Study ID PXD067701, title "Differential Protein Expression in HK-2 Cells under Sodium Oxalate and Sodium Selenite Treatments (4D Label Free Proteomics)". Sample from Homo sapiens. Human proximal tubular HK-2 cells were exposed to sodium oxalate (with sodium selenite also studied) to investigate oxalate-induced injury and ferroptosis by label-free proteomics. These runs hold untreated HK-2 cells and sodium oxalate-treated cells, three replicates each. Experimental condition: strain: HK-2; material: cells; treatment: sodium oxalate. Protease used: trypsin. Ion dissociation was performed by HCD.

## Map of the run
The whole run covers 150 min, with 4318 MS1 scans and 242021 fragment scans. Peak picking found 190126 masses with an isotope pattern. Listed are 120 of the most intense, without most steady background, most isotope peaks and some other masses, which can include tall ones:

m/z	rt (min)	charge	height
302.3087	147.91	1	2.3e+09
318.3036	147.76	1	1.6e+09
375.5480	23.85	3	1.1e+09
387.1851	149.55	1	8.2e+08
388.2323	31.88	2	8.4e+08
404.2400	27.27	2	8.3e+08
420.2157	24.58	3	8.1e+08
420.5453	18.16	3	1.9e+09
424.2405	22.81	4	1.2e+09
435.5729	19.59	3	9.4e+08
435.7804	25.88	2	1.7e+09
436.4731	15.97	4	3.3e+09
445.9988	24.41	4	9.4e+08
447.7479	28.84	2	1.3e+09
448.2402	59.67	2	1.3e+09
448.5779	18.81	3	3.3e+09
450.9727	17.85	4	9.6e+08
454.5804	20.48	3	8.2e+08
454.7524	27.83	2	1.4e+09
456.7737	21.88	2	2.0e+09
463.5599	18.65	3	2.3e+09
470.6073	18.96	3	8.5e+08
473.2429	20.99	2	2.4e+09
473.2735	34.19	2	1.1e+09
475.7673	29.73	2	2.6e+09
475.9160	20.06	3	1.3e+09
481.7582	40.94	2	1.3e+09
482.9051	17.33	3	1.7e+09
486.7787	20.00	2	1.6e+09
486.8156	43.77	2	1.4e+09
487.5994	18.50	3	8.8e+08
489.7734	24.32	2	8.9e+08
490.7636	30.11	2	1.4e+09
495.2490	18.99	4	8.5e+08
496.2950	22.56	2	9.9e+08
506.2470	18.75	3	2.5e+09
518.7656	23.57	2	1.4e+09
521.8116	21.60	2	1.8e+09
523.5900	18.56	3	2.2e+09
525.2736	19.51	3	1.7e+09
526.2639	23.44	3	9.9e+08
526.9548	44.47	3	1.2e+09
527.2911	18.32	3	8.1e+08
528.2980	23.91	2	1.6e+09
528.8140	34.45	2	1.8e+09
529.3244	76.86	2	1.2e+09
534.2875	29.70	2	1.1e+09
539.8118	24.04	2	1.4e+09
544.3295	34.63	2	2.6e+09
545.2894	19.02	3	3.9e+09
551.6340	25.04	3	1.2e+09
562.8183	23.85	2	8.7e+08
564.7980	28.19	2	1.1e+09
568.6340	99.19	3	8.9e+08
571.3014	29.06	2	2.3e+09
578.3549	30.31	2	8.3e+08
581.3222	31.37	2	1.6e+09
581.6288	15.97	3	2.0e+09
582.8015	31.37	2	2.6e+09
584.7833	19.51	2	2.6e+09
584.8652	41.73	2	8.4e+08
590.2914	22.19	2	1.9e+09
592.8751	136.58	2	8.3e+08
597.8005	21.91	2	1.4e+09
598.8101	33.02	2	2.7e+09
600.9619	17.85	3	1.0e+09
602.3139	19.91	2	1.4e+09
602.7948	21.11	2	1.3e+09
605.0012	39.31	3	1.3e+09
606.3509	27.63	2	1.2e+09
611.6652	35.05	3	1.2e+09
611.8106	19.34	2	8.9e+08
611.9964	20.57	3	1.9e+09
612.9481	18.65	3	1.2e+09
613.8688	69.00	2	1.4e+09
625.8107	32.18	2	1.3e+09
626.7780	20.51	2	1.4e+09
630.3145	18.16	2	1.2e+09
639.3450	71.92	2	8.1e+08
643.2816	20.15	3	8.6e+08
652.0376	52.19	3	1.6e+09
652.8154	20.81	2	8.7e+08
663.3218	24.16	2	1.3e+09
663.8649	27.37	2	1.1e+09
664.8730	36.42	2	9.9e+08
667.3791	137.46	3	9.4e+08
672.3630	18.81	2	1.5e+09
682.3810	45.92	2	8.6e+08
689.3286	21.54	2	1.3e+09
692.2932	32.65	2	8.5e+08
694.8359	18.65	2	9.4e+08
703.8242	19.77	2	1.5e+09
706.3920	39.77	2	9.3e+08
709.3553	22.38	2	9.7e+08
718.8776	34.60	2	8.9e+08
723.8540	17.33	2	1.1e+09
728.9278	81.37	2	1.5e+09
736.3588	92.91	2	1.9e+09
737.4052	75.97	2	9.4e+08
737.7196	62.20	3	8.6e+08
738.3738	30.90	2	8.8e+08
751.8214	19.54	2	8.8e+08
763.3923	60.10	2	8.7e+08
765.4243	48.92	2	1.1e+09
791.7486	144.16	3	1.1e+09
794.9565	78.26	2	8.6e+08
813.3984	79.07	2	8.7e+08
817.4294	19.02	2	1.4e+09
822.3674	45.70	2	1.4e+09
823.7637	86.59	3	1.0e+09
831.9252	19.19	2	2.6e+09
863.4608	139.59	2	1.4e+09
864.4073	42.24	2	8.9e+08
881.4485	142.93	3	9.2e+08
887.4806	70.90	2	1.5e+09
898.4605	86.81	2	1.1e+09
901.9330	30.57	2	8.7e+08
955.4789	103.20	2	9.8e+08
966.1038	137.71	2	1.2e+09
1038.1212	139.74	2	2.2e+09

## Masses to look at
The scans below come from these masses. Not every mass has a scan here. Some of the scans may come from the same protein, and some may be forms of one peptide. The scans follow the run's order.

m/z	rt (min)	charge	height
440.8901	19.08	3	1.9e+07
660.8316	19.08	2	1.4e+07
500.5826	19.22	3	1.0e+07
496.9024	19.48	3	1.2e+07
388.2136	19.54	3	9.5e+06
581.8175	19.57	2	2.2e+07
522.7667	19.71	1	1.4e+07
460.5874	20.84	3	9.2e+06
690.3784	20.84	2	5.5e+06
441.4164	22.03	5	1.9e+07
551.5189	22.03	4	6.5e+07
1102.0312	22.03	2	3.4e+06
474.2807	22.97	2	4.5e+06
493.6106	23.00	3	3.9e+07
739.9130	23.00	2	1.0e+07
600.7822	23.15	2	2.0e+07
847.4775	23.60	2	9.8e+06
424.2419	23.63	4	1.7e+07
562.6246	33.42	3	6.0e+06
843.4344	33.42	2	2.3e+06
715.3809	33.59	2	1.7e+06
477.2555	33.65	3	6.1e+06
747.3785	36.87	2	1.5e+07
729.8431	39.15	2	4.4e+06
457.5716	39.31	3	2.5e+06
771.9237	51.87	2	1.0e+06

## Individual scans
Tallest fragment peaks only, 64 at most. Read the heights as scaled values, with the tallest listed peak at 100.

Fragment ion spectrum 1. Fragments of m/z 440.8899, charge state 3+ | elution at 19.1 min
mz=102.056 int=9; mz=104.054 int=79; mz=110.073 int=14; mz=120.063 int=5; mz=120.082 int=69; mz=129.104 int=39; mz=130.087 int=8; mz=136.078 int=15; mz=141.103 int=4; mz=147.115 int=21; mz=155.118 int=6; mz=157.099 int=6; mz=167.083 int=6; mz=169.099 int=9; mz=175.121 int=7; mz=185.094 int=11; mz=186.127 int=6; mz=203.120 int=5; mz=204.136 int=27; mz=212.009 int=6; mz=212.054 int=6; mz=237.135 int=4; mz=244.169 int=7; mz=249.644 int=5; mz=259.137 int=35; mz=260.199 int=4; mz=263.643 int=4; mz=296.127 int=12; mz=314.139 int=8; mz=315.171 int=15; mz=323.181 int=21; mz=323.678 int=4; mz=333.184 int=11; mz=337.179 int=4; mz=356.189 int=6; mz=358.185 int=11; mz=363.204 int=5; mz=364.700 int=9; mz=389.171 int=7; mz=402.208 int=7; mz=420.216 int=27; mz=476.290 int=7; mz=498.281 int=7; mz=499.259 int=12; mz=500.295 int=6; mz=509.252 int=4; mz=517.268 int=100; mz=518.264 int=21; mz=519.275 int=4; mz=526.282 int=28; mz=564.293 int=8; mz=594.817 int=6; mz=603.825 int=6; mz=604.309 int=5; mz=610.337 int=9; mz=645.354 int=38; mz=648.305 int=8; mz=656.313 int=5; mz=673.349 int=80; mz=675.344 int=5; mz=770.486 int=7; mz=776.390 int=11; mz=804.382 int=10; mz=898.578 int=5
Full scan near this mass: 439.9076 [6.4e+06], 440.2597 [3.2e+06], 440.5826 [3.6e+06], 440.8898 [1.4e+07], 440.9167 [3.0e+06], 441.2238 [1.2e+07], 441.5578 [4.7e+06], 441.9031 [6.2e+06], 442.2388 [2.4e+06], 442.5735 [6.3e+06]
Likeliest peptide: SNRPAFMPSEGK
Probability: 0.99
From: Alpha-actinin-4 (ACTN4, O43707) (or a close relative)
Ion assignments: 147.12 -> y1, 204.14 -> y2, 333.18 -> y3, 420.22 -> y4, 517.27 -> y5, 259.14 -> y5(2+), 648.31 -> y6, 358.19 -> b3, 526.28 -> b5, 263.64 -> b5(2+), 673.35 -> b6, 337.18 -> b6(2+), 804.38 -> b7, 129.10 -> y1-H2O, 130.09 -> y1-NH3, 186.13 -> y2-H2O, 315.17 -> y3-H2O, 402.21 -> y4-H2O, 499.26 -> y5-H2O, 509.25 -> b5-NH3, 656.31 -> b6-NH3, 498.28 -> a5, 645.35 -> a6, 141.10 -> internal-PA-CO, 157.10 -> internal-PS-CO, 167.08 -> internal-PS-H2O, 169.10 -> internal-PA, 185.09 -> internal-PS, 296.13 -> internal-PSE-H2O, 314.14 -> internal-PSE, 102.06 -> immonium E, 104.05 -> immonium M, 120.08 -> immonium F

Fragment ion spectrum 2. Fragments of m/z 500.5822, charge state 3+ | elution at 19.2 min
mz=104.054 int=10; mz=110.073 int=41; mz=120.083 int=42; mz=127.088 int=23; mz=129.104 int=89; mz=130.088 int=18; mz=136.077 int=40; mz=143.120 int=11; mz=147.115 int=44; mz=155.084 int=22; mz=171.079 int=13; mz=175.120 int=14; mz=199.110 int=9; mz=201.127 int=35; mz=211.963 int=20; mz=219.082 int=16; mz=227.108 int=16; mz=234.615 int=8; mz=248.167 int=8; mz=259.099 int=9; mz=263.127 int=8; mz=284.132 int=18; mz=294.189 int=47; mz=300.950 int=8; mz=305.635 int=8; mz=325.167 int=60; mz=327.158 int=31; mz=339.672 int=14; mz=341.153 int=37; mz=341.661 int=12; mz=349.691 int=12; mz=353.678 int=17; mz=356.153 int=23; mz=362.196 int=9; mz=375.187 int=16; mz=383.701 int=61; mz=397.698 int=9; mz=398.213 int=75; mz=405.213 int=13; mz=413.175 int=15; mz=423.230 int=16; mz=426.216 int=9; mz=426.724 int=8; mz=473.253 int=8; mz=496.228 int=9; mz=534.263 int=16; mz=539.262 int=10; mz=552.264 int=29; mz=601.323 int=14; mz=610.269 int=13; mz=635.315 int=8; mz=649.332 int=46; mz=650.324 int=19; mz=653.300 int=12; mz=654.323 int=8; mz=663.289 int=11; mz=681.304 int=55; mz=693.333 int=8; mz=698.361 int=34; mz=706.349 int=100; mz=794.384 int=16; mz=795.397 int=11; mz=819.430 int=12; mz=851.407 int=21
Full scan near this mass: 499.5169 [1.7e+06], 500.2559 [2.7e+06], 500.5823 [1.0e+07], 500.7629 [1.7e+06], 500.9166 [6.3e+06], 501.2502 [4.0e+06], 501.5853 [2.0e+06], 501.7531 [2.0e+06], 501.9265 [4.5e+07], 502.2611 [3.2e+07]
Likeliest peptide: DKDHGGALGPEEFK
Probability: 0.99
From: Alpha-actinin-4 (ACTN4, O43707)
Ion assignments: 147.12 -> y1, 294.19 -> y2, 423.23 -> y3, 552.26 -> y4, 649.33 -> y5, 325.17 -> y5(2+), 706.35 -> y6, 353.68 -> y6(2+), 819.43 -> y7, 496.23 -> b4, 610.27 -> b6, 305.64 -> b6(2+), 681.30 -> b7, 341.15 -> b7(2+), 794.38 -> b8, 397.70 -> b8(2+), 851.41 -> b9, 426.22 -> b9(2+), 539.26 -> b11(2+), 129.10 -> y1-H2O, 130.09 -> y1-NH3, 405.21 -> y3-H2O, 534.26 -> y4-H2O, 227.11 -> b2-NH3, 171.08 -> b3-H2O(2+), 663.29 -> b7-H2O, 127.09 -> internal-GP-CO, 155.08 -> internal-GP, 413.18 -> internal-GPEE, 110.07 -> immonium H, 120.08 -> immonium F

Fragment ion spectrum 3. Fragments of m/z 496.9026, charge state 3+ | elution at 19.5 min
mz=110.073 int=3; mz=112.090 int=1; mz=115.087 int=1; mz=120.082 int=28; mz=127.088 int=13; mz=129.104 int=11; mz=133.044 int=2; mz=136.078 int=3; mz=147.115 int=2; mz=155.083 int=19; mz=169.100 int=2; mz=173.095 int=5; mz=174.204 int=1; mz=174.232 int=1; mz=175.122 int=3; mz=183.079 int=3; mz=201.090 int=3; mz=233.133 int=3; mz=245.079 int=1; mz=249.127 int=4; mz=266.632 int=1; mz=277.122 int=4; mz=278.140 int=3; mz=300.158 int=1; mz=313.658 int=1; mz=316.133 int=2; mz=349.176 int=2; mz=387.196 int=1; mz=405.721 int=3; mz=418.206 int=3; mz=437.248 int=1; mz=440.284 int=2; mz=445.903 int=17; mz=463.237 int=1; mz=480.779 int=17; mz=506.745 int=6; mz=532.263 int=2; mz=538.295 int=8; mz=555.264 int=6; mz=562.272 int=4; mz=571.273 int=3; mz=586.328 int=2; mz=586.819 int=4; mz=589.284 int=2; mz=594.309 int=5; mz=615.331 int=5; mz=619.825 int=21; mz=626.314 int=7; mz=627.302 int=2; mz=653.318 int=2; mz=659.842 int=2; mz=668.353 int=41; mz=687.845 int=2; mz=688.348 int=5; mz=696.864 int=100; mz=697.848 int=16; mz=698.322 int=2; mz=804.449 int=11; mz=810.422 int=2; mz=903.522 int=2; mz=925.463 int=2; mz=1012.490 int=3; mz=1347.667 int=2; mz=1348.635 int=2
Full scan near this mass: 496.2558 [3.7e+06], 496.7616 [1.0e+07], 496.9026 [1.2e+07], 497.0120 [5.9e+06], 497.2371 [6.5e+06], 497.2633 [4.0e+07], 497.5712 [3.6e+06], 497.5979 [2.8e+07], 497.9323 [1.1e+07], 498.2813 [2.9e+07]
Likeliest peptide: EAFESDLAAHQDR
Probability: 0.99
From: Alpha-actinin-4 (ACTN4, O43707) (or a close relative)
Ion assignments: 175.12 -> y1, 418.21 -> y3, 555.26 -> y4, 278.14 -> y4(2+), 626.31 -> y5, 313.66 -> y5(2+), 349.18 -> y6(2+), 810.42 -> y7, 405.72 -> y7(2+), 925.46 -> y8, 463.24 -> y8(2+), 1012.49 -> y9, 506.75 -> y9(2+), 571.27 -> y10(2+), 201.09 -> b2, 562.27 -> y10-H2O(2+), 183.08 -> b2-H2O, 173.10 -> a2, 110.07 -> immonium H, 120.08 -> immonium F

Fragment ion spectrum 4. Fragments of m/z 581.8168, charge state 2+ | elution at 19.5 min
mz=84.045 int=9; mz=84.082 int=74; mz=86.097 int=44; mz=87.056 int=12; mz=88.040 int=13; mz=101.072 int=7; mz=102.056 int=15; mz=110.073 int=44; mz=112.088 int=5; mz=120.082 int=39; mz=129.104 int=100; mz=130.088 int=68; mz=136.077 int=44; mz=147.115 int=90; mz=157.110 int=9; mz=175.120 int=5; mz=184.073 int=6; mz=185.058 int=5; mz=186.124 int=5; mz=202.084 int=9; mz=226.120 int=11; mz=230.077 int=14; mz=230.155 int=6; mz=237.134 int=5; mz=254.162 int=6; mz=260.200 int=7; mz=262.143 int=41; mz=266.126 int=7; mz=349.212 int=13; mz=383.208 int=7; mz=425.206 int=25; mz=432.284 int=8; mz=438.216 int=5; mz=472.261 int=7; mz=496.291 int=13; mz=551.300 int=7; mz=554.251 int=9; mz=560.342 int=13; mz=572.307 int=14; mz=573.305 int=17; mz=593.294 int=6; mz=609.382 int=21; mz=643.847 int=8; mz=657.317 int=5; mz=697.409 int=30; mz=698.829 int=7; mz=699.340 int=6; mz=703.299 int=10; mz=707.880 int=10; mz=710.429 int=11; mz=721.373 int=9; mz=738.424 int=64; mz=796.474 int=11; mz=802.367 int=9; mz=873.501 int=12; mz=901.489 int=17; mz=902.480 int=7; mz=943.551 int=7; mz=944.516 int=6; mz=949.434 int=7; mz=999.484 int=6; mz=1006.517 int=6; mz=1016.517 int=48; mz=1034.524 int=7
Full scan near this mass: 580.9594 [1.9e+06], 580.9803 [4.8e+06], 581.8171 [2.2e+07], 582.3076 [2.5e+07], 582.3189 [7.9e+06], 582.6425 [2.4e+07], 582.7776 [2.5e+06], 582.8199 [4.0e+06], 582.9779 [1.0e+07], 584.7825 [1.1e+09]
Likeliest peptide: RPELIEYDK
Probability: 0.99
From: Alpha-actinin-4 (ACTN4, O43707)
Ion assignments: 147.12 -> y1, 262.14 -> y2, 425.21 -> y3, 554.25 -> y4, 1006.52 -> y8, 254.16 -> b2, 383.21 -> b3, 496.29 -> b4, 609.38 -> b5, 738.42 -> b6, 901.49 -> b7, 1016.52 -> b8, 129.10 -> y1-H2O, 130.09 -> y1-NH3, 237.13 -> b2-NH3, 999.48 -> b8-NH3, 710.43 -> a6, 573.31 -> parent-NH3(2+), 84.05 -> immonium E-H2O, 84.08 -> immonium K-NH3, 86.10 -> immonium L/I, 88.04 -> immonium D, 102.06 -> immonium E, 112.09 -> immonium R-NH3, 136.08 -> immonium Y

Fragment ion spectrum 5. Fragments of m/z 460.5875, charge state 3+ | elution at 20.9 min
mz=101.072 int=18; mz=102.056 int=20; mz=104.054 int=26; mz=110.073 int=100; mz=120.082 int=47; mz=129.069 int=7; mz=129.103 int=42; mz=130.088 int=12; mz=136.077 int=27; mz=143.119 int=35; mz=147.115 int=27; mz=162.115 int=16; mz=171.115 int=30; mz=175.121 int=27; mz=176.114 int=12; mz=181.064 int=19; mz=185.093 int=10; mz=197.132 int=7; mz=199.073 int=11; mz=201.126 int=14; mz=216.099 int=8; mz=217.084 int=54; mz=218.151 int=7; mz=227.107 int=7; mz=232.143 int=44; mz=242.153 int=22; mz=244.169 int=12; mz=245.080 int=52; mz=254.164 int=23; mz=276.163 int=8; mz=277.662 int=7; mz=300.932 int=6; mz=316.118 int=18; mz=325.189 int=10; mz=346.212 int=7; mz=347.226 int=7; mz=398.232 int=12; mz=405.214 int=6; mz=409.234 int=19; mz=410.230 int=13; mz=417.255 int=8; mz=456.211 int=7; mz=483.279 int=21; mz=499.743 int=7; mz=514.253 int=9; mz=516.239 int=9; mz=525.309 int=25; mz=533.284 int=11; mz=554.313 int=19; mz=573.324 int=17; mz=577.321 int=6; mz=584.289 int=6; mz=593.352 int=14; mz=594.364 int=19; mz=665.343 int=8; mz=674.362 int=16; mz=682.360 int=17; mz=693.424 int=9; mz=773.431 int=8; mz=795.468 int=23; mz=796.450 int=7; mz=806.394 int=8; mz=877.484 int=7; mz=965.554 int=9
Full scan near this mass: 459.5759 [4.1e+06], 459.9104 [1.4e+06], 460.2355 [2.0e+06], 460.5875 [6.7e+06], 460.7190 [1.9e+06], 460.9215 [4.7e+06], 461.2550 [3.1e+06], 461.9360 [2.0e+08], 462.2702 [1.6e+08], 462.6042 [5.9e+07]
Likeliest peptide: DEAVAVLQAHQAK
Probability: 0.99
From: Polyadenylate-binding protein 1 (PABPC1, P11940) (or a close relative)
Ion assignments: 147.12 -> y1, 218.15 -> y2, 346.21 -> y3, 554.31 -> y5, 277.66 -> y5(2+), 682.36 -> y6, 795.47 -> y7, 398.23 -> y7(2+), 965.55 -> y9, 483.28 -> y9(2+), 245.08 -> b2, 316.12 -> b3, 129.10 -> y1-H2O, 130.09 -> y1-NH3, 201.13 -> y2-NH3, 665.34 -> y6-NH3, 877.48 -> y8-NH3, 217.08 -> a2, 242.15 -> internal-AVA, 101.07 -> immonium Q, 102.06 -> immonium E, 110.07 -> immonium H

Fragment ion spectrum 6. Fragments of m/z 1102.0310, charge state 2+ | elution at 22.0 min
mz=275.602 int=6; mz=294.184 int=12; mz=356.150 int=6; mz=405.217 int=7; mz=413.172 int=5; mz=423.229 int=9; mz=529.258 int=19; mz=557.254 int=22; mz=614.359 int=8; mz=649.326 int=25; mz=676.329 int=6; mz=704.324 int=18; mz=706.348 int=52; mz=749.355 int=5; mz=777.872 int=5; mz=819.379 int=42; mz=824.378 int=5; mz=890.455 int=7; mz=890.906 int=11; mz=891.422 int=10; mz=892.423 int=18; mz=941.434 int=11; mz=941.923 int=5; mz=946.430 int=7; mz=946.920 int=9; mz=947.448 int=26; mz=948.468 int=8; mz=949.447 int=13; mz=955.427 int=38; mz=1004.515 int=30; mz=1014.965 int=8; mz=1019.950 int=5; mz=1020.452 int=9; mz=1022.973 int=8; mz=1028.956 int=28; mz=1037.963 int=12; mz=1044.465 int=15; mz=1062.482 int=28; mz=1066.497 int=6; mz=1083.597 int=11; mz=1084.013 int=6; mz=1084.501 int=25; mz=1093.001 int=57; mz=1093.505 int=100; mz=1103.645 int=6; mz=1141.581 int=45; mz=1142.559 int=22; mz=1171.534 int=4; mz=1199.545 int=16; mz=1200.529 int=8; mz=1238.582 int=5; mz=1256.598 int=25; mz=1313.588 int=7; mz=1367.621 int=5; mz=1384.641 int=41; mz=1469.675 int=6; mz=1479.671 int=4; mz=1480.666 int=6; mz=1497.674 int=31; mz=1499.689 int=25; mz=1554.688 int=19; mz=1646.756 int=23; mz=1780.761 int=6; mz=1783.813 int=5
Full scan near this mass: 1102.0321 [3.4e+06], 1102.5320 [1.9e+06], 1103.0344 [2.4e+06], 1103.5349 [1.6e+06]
Compared with scan 2, this peptide measures about 703.32 Da heavier. Recurring here: that scan's y2, y3, y5 and y6. Shifted by that mass, divided by the ion's charge: scan 2's b4 to 1199.55 (b10 here), b6 to 1313.59 (b12 here), b7 to 1384.64 (b13 here), b8(2+) to 749.36 (b14(2+) here), b9(2+) to 777.87 (b15(2+) here).
Likeliest peptide: ASFNHFDKDHGGALGPEEFK
Probability: 0.99
From: Alpha-actinin-4 (ACTN4, O43707)
Ion assignments: 294.18 -> y2, 423.23 -> y3, 649.33 -> y5, 706.35 -> y6, 890.46 -> y8, 1004.52 -> y10, 1141.58 -> y11, 1256.60 -> y12, 1499.69 -> y14, 1646.76 -> y15, 1783.81 -> y16, 892.42 -> y16(2+), 949.45 -> y17(2+), 1022.97 -> y18(2+), 1066.50 -> y19(2+), 557.25 -> b5, 704.32 -> b6, 947.45 -> b8, 1062.48 -> b9, 1199.55 -> b10, 1313.59 -> b12, 1384.64 -> b13, 1497.67 -> b14, 749.36 -> b14(2+), 1554.69 -> b15, 777.87 -> b15(2+), 890.91 -> b17(2+), 955.43 -> b18(2+), 1028.96 -> b19(2+), 405.22 -> y3-H2O, 1238.58 -> y12-H2O, 1044.47 -> b9-H2O, 1479.67 -> b14-H2O, 1480.67 -> b14-NH3, 946.43 -> b18-H2O(2+), 946.92 -> b18-NH3(2+), 1019.95 -> b19-H2O(2+), 1020.45 -> b19-NH3(2+), 529.26 -> a5, 676.33 -> a6, 1171.53 -> a10, 1093.00 -> parent-H2O(2+), 1093.51 -> parent-NH3(2+), 356.15 -> internal-PEE, 413.17 -> internal-GPEE

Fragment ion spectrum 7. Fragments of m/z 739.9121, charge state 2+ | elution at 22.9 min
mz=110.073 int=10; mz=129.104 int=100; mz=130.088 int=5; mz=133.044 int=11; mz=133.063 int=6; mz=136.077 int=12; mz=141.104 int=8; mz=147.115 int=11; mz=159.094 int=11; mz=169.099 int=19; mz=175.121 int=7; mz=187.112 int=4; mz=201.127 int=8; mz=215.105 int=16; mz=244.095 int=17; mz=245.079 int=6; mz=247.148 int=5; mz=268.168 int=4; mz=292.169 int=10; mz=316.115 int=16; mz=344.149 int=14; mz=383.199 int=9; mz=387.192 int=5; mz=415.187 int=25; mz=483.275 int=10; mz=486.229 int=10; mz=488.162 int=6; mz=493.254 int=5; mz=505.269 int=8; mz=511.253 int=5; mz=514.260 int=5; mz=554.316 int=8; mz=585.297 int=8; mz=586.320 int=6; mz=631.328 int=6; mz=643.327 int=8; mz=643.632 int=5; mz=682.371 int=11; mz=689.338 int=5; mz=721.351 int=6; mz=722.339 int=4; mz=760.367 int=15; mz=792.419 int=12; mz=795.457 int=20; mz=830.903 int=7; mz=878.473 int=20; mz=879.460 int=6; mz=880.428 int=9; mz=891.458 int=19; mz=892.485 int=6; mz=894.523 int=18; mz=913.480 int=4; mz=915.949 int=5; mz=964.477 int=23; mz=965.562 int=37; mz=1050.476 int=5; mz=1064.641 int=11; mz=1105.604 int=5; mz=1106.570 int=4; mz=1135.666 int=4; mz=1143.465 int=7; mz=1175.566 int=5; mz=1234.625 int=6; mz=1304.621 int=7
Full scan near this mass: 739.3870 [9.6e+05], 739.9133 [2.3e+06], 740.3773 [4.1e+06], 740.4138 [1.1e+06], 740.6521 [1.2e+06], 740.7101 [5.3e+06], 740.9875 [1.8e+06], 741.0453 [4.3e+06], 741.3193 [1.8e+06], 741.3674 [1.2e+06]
Against scan 5, the neutral mass is about 99.07 Da heavier. Shared peaks include scan 5's y1, y5, y6, y7 and y9. Moved by the same mass: that scan's b2 to 344.15 (b3 here), b3 to 415.19 (b4 here).
Likeliest peptide: VDEAVAVLQAHQAK
Probability: 0.99
From: Polyadenylate-binding protein 1 (PABPC1, P11940) (or a close relative)
Ion assignments: 147.12 -> y1, 483.28 -> y4, 554.32 -> y5, 682.37 -> y6, 795.46 -> y7, 894.52 -> y8, 965.56 -> y9, 1064.64 -> y10, 1135.67 -> y11, 215.11 -> b2, 344.15 -> b3, 415.19 -> b4, 514.26 -> b5, 585.30 -> b6, 631.33 -> b12(2+), 129.10 -> y1-H2O, 130.09 -> y1-NH3, 201.13 -> y2-NH3, 187.11 -> a2, 387.19 -> a4, 316.12 -> internal-DEA, 110.07 -> immonium H

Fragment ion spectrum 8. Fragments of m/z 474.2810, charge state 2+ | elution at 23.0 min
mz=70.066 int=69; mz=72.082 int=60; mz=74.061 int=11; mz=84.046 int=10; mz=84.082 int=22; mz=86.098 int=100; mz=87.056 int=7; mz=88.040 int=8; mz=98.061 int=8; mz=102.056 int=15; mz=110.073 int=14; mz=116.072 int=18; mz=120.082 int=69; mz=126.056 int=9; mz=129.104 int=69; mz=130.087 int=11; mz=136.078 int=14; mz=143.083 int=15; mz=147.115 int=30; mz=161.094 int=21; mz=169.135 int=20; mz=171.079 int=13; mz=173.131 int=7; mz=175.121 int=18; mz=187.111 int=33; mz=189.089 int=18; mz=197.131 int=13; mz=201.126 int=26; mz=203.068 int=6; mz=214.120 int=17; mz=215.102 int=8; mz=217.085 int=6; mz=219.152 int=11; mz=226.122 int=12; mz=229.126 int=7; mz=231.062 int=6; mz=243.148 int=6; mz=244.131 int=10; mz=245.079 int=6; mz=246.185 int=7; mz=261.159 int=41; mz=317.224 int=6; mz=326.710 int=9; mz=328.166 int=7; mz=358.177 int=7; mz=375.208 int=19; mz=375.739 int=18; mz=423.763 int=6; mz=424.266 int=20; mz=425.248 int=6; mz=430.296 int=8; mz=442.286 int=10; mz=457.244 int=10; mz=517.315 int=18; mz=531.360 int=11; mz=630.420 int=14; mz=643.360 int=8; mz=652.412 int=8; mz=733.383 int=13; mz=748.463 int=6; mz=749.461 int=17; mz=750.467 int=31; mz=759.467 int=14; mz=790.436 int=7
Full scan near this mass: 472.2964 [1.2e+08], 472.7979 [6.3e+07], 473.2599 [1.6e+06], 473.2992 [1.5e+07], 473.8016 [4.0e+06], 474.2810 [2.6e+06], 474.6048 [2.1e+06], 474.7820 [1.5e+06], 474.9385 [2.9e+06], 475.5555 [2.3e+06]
Likeliest peptide: STEVTLAVK
Probability: 0.95
From: Phosphatidylinositol-3-phosphatase SAC1 (SACM1L, Q9NTJ5)
Ion assignments: 147.12 -> y1, 246.19 -> y2, 317.22 -> y3, 430.30 -> y4, 531.36 -> y5, 630.42 -> y6, 759.47 -> y7, 189.09 -> b2, 129.10 -> y1-H2O, 130.09 -> y1-NH3, 171.08 -> b2-H2O, 161.09 -> a2, 72.08 -> immonium V, 74.06 -> immonium T, 84.05 -> immonium E-H2O, 84.08 -> immonium K-NH3, 86.10 -> immonium L/I, 102.06 -> immonium E

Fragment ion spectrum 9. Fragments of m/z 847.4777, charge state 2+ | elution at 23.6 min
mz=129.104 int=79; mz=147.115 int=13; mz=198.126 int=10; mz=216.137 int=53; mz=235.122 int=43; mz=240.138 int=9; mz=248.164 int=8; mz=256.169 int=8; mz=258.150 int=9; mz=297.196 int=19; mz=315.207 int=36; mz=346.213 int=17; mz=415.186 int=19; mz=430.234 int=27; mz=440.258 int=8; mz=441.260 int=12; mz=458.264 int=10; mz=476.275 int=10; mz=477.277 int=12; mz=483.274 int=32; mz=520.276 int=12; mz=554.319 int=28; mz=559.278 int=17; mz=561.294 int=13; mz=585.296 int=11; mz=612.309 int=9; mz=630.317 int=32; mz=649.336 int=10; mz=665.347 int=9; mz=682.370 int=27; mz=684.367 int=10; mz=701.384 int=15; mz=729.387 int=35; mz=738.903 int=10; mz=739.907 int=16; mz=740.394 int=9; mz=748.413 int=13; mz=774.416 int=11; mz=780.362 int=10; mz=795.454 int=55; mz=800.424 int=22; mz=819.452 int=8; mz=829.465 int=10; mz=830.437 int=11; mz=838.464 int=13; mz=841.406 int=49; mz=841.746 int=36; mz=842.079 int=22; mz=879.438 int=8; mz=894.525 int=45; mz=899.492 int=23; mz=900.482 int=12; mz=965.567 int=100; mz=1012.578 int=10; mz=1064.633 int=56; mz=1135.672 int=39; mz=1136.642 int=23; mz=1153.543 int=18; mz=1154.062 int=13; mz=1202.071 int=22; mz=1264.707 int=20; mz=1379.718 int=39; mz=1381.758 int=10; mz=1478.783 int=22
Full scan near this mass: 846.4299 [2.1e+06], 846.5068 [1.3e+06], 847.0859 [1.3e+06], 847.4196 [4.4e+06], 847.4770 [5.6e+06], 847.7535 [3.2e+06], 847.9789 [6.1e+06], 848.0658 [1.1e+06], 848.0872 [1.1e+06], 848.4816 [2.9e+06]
Against scan 7, this peptide measures about 215.13 Da heavier. Shared peaks include scan 7's y1, y4, y6, y7, y8, y9, y10 and y11. Shifted by that mass: that scan's b2 to 430.23 (b4 here), b3 to 559.28 (b5 here), b4 to 630.32 (b6 here), b5 to 729.39 (b7 here), b6 to 800.42 (b8 here).
Likeliest peptide: SKVDEAVAVLQAHQAK
Probability: 0.99
From: Polyadenylate-binding protein 1 (PABPC1, P11940) (or a close relative)
Ion assignments: 147.12 -> y1, 346.21 -> y3, 483.27 -> y4, 682.37 -> y6, 795.45 -> y7, 894.53 -> y8, 965.57 -> y9, 1064.63 -> y10, 1135.67 -> y11, 1264.71 -> y12, 739.91 -> y14(2+), 216.14 -> b2, 315.21 -> b3, 430.23 -> b4, 559.28 -> b5, 630.32 -> b6, 729.39 -> b7, 800.42 -> b8, 899.49 -> b9, 1012.58 -> b10, 738.90 -> b14(2+), 774.42 -> b15(2+), 129.10 -> y1-H2O, 665.35 -> y6-NH3, 198.13 -> b2-H2O, 297.20 -> b3-H2O, 612.31 -> b6-H2O, 838.46 -> parent-H2O(2+), 415.19 -> internal-VDEA

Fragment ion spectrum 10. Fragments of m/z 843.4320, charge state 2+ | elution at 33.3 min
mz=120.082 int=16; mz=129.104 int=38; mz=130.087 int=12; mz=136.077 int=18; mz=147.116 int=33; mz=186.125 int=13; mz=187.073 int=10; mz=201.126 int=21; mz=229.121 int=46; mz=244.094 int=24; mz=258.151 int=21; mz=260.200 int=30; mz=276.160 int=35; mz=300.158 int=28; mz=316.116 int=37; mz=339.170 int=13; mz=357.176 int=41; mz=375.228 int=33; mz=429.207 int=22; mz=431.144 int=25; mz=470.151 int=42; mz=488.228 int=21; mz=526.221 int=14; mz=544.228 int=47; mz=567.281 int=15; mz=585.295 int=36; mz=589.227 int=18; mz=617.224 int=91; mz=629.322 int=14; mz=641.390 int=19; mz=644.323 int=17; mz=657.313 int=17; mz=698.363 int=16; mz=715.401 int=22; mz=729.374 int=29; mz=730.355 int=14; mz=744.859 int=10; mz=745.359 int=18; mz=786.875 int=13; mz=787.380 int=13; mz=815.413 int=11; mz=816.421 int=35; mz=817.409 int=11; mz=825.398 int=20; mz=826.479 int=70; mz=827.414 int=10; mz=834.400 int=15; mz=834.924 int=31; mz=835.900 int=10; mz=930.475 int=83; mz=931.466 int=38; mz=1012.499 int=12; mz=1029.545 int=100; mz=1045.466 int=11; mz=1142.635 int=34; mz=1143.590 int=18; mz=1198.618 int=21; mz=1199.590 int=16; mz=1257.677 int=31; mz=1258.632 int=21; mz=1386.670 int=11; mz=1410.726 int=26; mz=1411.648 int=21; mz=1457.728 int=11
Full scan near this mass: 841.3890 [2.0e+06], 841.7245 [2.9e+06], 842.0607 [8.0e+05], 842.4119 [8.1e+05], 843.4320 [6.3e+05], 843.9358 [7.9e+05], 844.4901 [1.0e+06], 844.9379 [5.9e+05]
Likeliest peptide: LDAEDIVNTARPDEK
Probability: 0.99
From: Alpha-actinin-4 (ACTN4, O43707)
Ion assignments: 147.12 -> y1, 276.16 -> y2, 488.23 -> y4, 816.42 -> y7, 930.48 -> y8, 1029.55 -> y9, 1142.64 -> y10, 1257.68 -> y11, 629.32 -> y11(2+), 1386.67 -> y12, 1457.73 -> y13, 729.37 -> y13(2+), 786.88 -> y14(2+), 229.12 -> b2, 300.16 -> b3, 429.21 -> b4, 544.23 -> b5, 657.31 -> b6, 1198.62 -> b11, 129.10 -> y1-H2O, 130.09 -> y1-NH3, 258.15 -> y2-H2O, 698.36 -> y6-NH3, 1012.50 -> y9-NH3, 526.22 -> b5-H2O, 201.13 -> a2, 834.40 -> parent-H2O(2+), 834.92 -> parent-NH3(2+), 316.12 -> internal-DAE, 431.14 -> internal-DAED, 787.38 -> y14(2+)+i

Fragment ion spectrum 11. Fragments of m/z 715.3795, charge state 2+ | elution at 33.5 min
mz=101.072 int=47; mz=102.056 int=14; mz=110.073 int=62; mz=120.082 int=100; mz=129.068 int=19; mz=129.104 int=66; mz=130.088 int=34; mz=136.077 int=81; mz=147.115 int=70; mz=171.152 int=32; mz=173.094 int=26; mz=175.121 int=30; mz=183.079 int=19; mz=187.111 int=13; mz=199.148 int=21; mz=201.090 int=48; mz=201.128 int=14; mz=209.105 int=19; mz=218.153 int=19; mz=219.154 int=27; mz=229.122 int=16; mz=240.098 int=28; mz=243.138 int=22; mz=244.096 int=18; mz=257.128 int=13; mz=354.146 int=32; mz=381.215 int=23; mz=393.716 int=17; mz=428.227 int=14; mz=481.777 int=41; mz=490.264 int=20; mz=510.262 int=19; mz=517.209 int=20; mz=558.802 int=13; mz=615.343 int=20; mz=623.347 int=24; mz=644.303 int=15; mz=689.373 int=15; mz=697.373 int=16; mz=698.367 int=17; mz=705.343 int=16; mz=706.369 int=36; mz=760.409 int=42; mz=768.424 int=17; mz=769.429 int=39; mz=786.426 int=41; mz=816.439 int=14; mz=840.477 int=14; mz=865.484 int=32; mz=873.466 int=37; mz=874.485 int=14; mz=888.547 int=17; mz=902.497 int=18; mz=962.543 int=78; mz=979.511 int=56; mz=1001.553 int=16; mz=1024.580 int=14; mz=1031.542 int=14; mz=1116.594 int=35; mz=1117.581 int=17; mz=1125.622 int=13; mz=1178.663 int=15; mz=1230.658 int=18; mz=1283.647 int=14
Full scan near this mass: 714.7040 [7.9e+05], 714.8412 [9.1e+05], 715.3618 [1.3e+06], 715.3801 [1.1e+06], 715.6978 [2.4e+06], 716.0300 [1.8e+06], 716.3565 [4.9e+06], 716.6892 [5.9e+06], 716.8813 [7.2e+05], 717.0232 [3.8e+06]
Likeliest peptide: EAIDQLHLEYAK
Probability: 0.99
From: Alpha-actinin-4 (ACTN4, O43707)
Ion assignments: 147.12 -> y1, 218.15 -> y2, 381.22 -> y3, 510.26 -> y4, 623.35 -> y5, 760.41 -> y6, 1001.55 -> y8, 1116.59 -> y9, 558.80 -> y9(2+), 615.34 -> y10(2+), 201.09 -> b2, 1283.65 -> b11, 129.10 -> y1-H2O, 130.09 -> y1-NH3, 201.13 -> y2-NH3, 183.08 -> b2-H2O, 102.06 -> a1, 173.09 -> a2, 706.37 -> parent-H2O(2+), 101.07 -> immonium Q, 110.07 -> immonium H, 136.08 -> immonium Y

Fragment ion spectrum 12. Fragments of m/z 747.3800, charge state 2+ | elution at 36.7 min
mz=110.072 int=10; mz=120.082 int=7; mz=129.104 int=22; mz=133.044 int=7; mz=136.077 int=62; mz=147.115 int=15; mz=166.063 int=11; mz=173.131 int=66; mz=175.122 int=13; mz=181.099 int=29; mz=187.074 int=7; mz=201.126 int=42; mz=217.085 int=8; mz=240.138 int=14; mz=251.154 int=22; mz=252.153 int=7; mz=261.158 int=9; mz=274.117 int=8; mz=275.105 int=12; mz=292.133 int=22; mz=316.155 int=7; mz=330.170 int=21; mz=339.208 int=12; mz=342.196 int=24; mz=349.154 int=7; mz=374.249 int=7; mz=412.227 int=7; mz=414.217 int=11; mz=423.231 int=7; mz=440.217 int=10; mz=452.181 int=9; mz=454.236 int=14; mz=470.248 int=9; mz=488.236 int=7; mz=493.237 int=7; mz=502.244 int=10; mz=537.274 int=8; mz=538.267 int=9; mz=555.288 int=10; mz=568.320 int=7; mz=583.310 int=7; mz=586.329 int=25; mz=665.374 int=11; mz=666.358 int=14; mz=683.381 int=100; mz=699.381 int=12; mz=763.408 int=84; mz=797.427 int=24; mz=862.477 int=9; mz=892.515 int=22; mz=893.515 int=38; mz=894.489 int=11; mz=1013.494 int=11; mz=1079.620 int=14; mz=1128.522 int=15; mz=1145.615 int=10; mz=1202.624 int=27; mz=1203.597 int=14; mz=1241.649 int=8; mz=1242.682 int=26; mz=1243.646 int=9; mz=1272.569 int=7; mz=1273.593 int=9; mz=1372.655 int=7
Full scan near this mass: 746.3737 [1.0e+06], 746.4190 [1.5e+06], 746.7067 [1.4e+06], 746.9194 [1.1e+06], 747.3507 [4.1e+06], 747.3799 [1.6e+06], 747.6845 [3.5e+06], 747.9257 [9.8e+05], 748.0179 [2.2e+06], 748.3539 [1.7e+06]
Likeliest peptide: YQGPDAVPGALDYK
Probability: 0.90
From: Alpha-actinin-4 (ACTN4, O43707)
Ion assignments: 147.12 -> y1, 666.36 -> y6, 763.41 -> y7, 862.48 -> y8, 1202.62 -> y12, 292.13 -> b2, 349.15 -> b3, 129.10 -> y1-H2O, 423.23 -> y8-NH3(2+), 275.11 -> b2-NH3, 339.21 -> internal-PGAL, 454.24 -> internal-PGALD, 537.27 -> internal-PDAVPG, 136.08 -> immonium Y

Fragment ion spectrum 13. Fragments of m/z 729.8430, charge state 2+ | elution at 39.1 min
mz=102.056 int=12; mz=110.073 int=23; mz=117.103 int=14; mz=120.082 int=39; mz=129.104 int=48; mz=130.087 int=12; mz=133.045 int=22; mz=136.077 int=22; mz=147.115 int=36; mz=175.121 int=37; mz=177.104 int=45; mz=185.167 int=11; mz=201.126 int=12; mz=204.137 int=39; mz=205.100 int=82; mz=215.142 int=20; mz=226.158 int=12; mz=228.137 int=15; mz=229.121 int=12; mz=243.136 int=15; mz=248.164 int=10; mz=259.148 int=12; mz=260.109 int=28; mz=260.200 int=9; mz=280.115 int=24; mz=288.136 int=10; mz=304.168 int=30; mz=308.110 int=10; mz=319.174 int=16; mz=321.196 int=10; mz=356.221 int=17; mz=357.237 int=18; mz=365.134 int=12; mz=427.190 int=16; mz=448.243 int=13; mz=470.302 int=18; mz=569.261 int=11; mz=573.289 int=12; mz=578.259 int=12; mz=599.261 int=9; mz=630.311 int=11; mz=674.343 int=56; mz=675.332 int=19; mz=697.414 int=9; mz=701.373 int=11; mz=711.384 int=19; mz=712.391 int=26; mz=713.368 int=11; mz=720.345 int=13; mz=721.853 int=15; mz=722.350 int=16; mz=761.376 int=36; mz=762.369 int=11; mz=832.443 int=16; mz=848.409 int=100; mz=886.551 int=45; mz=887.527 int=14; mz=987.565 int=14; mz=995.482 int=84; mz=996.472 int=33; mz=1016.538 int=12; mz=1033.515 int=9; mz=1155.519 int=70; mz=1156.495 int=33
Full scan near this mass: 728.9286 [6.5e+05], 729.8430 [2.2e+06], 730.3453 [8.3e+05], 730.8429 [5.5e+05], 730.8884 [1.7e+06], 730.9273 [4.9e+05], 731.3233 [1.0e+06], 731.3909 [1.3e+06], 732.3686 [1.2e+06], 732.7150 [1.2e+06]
Likeliest peptide: GFVC(cam)FSSPEEATK
Probability: 0.99
From: Polyadenylate-binding protein 1 (PABPC1, P11940) (or a close relative)
Ion assignments: 147.12 -> y1, 248.16 -> y2, 448.24 -> y4, 674.34 -> y6, 761.38 -> y7, 848.41 -> y8, 995.48 -> y9, 1155.52 -> y10, 578.26 -> y10(2+), 205.10 -> b2, 304.17 -> b3, 129.10 -> y1-H2O, 130.09 -> y1-NH3, 177.10 -> a2, 260.11 -> internal-VC(cam), 280.12 -> internal-C(cam)F-CO, 308.11 -> internal-C(cam)F, 427.19 -> internal-PEEA, 102.06 -> immonium E, 120.08 -> immonium F, 133.05 -> immonium C(cam)

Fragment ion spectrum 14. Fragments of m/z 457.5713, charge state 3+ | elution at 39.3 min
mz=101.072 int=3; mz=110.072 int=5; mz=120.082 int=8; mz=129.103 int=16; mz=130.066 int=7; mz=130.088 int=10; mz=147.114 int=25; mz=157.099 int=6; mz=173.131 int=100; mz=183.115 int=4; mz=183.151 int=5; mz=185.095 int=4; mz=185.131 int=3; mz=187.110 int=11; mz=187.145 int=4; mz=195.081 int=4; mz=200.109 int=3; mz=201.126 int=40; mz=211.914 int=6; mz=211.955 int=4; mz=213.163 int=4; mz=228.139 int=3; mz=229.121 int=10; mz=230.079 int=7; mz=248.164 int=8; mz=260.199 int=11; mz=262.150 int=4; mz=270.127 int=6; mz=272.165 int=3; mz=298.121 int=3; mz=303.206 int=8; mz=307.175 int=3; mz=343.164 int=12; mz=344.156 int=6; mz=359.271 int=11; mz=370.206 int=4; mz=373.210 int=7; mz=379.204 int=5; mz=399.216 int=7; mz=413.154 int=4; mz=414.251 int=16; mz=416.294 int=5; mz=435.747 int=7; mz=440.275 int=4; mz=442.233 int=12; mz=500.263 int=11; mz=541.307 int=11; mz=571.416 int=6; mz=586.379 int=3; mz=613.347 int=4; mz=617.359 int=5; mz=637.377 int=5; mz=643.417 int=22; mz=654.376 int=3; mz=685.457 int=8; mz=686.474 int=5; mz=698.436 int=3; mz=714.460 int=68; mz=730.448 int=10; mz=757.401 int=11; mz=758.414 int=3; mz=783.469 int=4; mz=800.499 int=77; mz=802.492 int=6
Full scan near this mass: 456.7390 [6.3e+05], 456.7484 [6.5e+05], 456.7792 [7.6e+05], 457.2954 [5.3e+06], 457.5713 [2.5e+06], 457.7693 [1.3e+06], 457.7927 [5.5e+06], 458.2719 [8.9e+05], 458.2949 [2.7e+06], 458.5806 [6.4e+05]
Likeliest peptide: QWDALGSLTHSR
Probability: 0.75
From: Alpha-actinin-4 (ACTN4, O43707), if the peptide is right
Ion assignments: 262.15 -> y2, 399.22 -> y3, 200.11 -> y3(2+), 500.26 -> y4, 613.35 -> y5, 307.18 -> y5(2+), 757.40 -> y7, 379.20 -> y7(2+), 435.75 -> y8(2+), 370.21 -> y7-H2O(2+), 298.12 -> b2-NH3, 413.15 -> b3-NH3, 101.07 -> a1, 110.07 -> immonium H

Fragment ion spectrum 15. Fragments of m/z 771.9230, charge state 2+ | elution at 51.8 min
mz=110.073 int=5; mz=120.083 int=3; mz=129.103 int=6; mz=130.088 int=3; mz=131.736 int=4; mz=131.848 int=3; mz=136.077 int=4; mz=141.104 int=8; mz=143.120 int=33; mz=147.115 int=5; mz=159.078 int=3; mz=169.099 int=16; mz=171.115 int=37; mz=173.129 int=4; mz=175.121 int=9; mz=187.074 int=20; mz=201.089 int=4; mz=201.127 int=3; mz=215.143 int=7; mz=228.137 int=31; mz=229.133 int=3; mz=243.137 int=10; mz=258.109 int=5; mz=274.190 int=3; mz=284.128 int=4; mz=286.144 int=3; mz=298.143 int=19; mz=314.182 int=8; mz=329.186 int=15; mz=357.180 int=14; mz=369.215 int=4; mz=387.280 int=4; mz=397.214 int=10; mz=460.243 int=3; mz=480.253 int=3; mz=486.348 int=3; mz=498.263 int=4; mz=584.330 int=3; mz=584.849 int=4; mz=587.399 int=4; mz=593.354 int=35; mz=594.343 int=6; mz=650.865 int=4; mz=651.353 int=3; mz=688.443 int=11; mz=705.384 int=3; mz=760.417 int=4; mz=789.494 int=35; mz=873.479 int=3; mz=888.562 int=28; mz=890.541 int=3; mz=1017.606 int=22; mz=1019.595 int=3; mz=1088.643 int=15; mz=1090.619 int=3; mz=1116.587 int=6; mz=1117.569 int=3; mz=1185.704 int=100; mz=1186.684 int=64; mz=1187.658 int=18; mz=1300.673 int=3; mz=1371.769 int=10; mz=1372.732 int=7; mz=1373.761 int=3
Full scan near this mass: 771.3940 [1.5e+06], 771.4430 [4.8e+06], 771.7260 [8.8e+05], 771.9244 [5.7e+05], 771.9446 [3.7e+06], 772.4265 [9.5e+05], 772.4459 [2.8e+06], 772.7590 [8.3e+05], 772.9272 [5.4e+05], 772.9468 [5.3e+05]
Likeliest peptide: LEAIDQLHLEYAK
Probability: 0.40
From: Alpha-actinin-4 (ACTN4, O43707), if the peptide is right
Ion assignments: 147.12 -> y1, 760.42 -> y6, 873.48 -> y7, 1116.59 -> y9, 1300.67 -> y11, 650.87 -> y11(2+), 243.14 -> b2, 129.10 -> y1-H2O, 130.09 -> y1-NH3, 201.13 -> y2-NH3, 215.14 -> a2, 110.07 -> immonium H, 136.08 -> immonium Y

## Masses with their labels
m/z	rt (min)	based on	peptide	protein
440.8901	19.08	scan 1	SNRPAFMPSEGK	ACTN4 (or a close relative)
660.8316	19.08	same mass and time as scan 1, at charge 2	SNRPAFMPSEGK	ACTN4 (or a close relative)
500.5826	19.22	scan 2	DKDHGGALGPEEFK	ACTN4
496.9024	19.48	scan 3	EAFESDLAAHQDR	ACTN4 (or a close relative)
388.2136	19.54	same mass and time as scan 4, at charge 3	RPELIEYDK	ACTN4
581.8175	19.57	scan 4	RPELIEYDK	ACTN4
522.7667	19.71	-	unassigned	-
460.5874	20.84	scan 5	DEAVAVLQAHQAK	PABPC1 (or a close relative)
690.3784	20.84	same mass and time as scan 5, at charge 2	DEAVAVLQAHQAK	PABPC1 (or a close relative)
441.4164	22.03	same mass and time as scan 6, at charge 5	ASFNHFDKDHGGALGPEEFK	ACTN4
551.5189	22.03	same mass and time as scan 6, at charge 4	ASFNHFDKDHGGALGPEEFK	ACTN4
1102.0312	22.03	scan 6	ASFNHFDKDHGGALGPEEFK	ACTN4
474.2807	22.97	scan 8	STEVTLAVK	SACM1L
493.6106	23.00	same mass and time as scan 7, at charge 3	VDEAVAVLQAHQAK	PABPC1 (or a close relative)
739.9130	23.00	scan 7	VDEAVAVLQAHQAK	PABPC1 (or a close relative)
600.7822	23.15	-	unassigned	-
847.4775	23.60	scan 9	SKVDEAVAVLQAHQAK	PABPC1 (or a close relative)
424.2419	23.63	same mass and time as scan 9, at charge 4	SKVDEAVAVLQAHQAK	PABPC1 (or a close relative)
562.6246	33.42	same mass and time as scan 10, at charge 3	LDAEDIVNTARPDEK	ACTN4
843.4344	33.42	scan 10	LDAEDIVNTARPDEK	ACTN4
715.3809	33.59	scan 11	EAIDQLHLEYAK	ACTN4
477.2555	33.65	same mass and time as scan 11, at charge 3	EAIDQLHLEYAK	ACTN4
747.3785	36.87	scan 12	YQGPDAVPGALDYK	ACTN4
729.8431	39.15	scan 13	GFVC(cam)FSSPEEATK	PABPC1 (or a close relative)
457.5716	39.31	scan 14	QWDALGSLTHSR (uncertain)	ACTN4, if the peptide is right
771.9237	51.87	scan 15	LEAIDQLHLEYAK (only a guess)	ACTN4, if the peptide is right

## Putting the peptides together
- Scans 1, 2, 3, 4, 6, 10, 11 and 12: 8 peptides of Alpha-actinin-4 (ACTN4, O43707). These scans cover residues 206-214, 241-255, 367-378, 457-469, 524-535, 772-791 and 886-899 of its 911 residues. 2 of the peptides could also come from a close relative. Scans 14 and 15 may belong here too.
- Scans 5, 7, 9 and 13: 4 peptides of Polyadenylate-binding protein 1 (PABPC1, P11940). These scans cover residues 336-348 and 605-620 of its 636 residues. Each could also come from a close relative.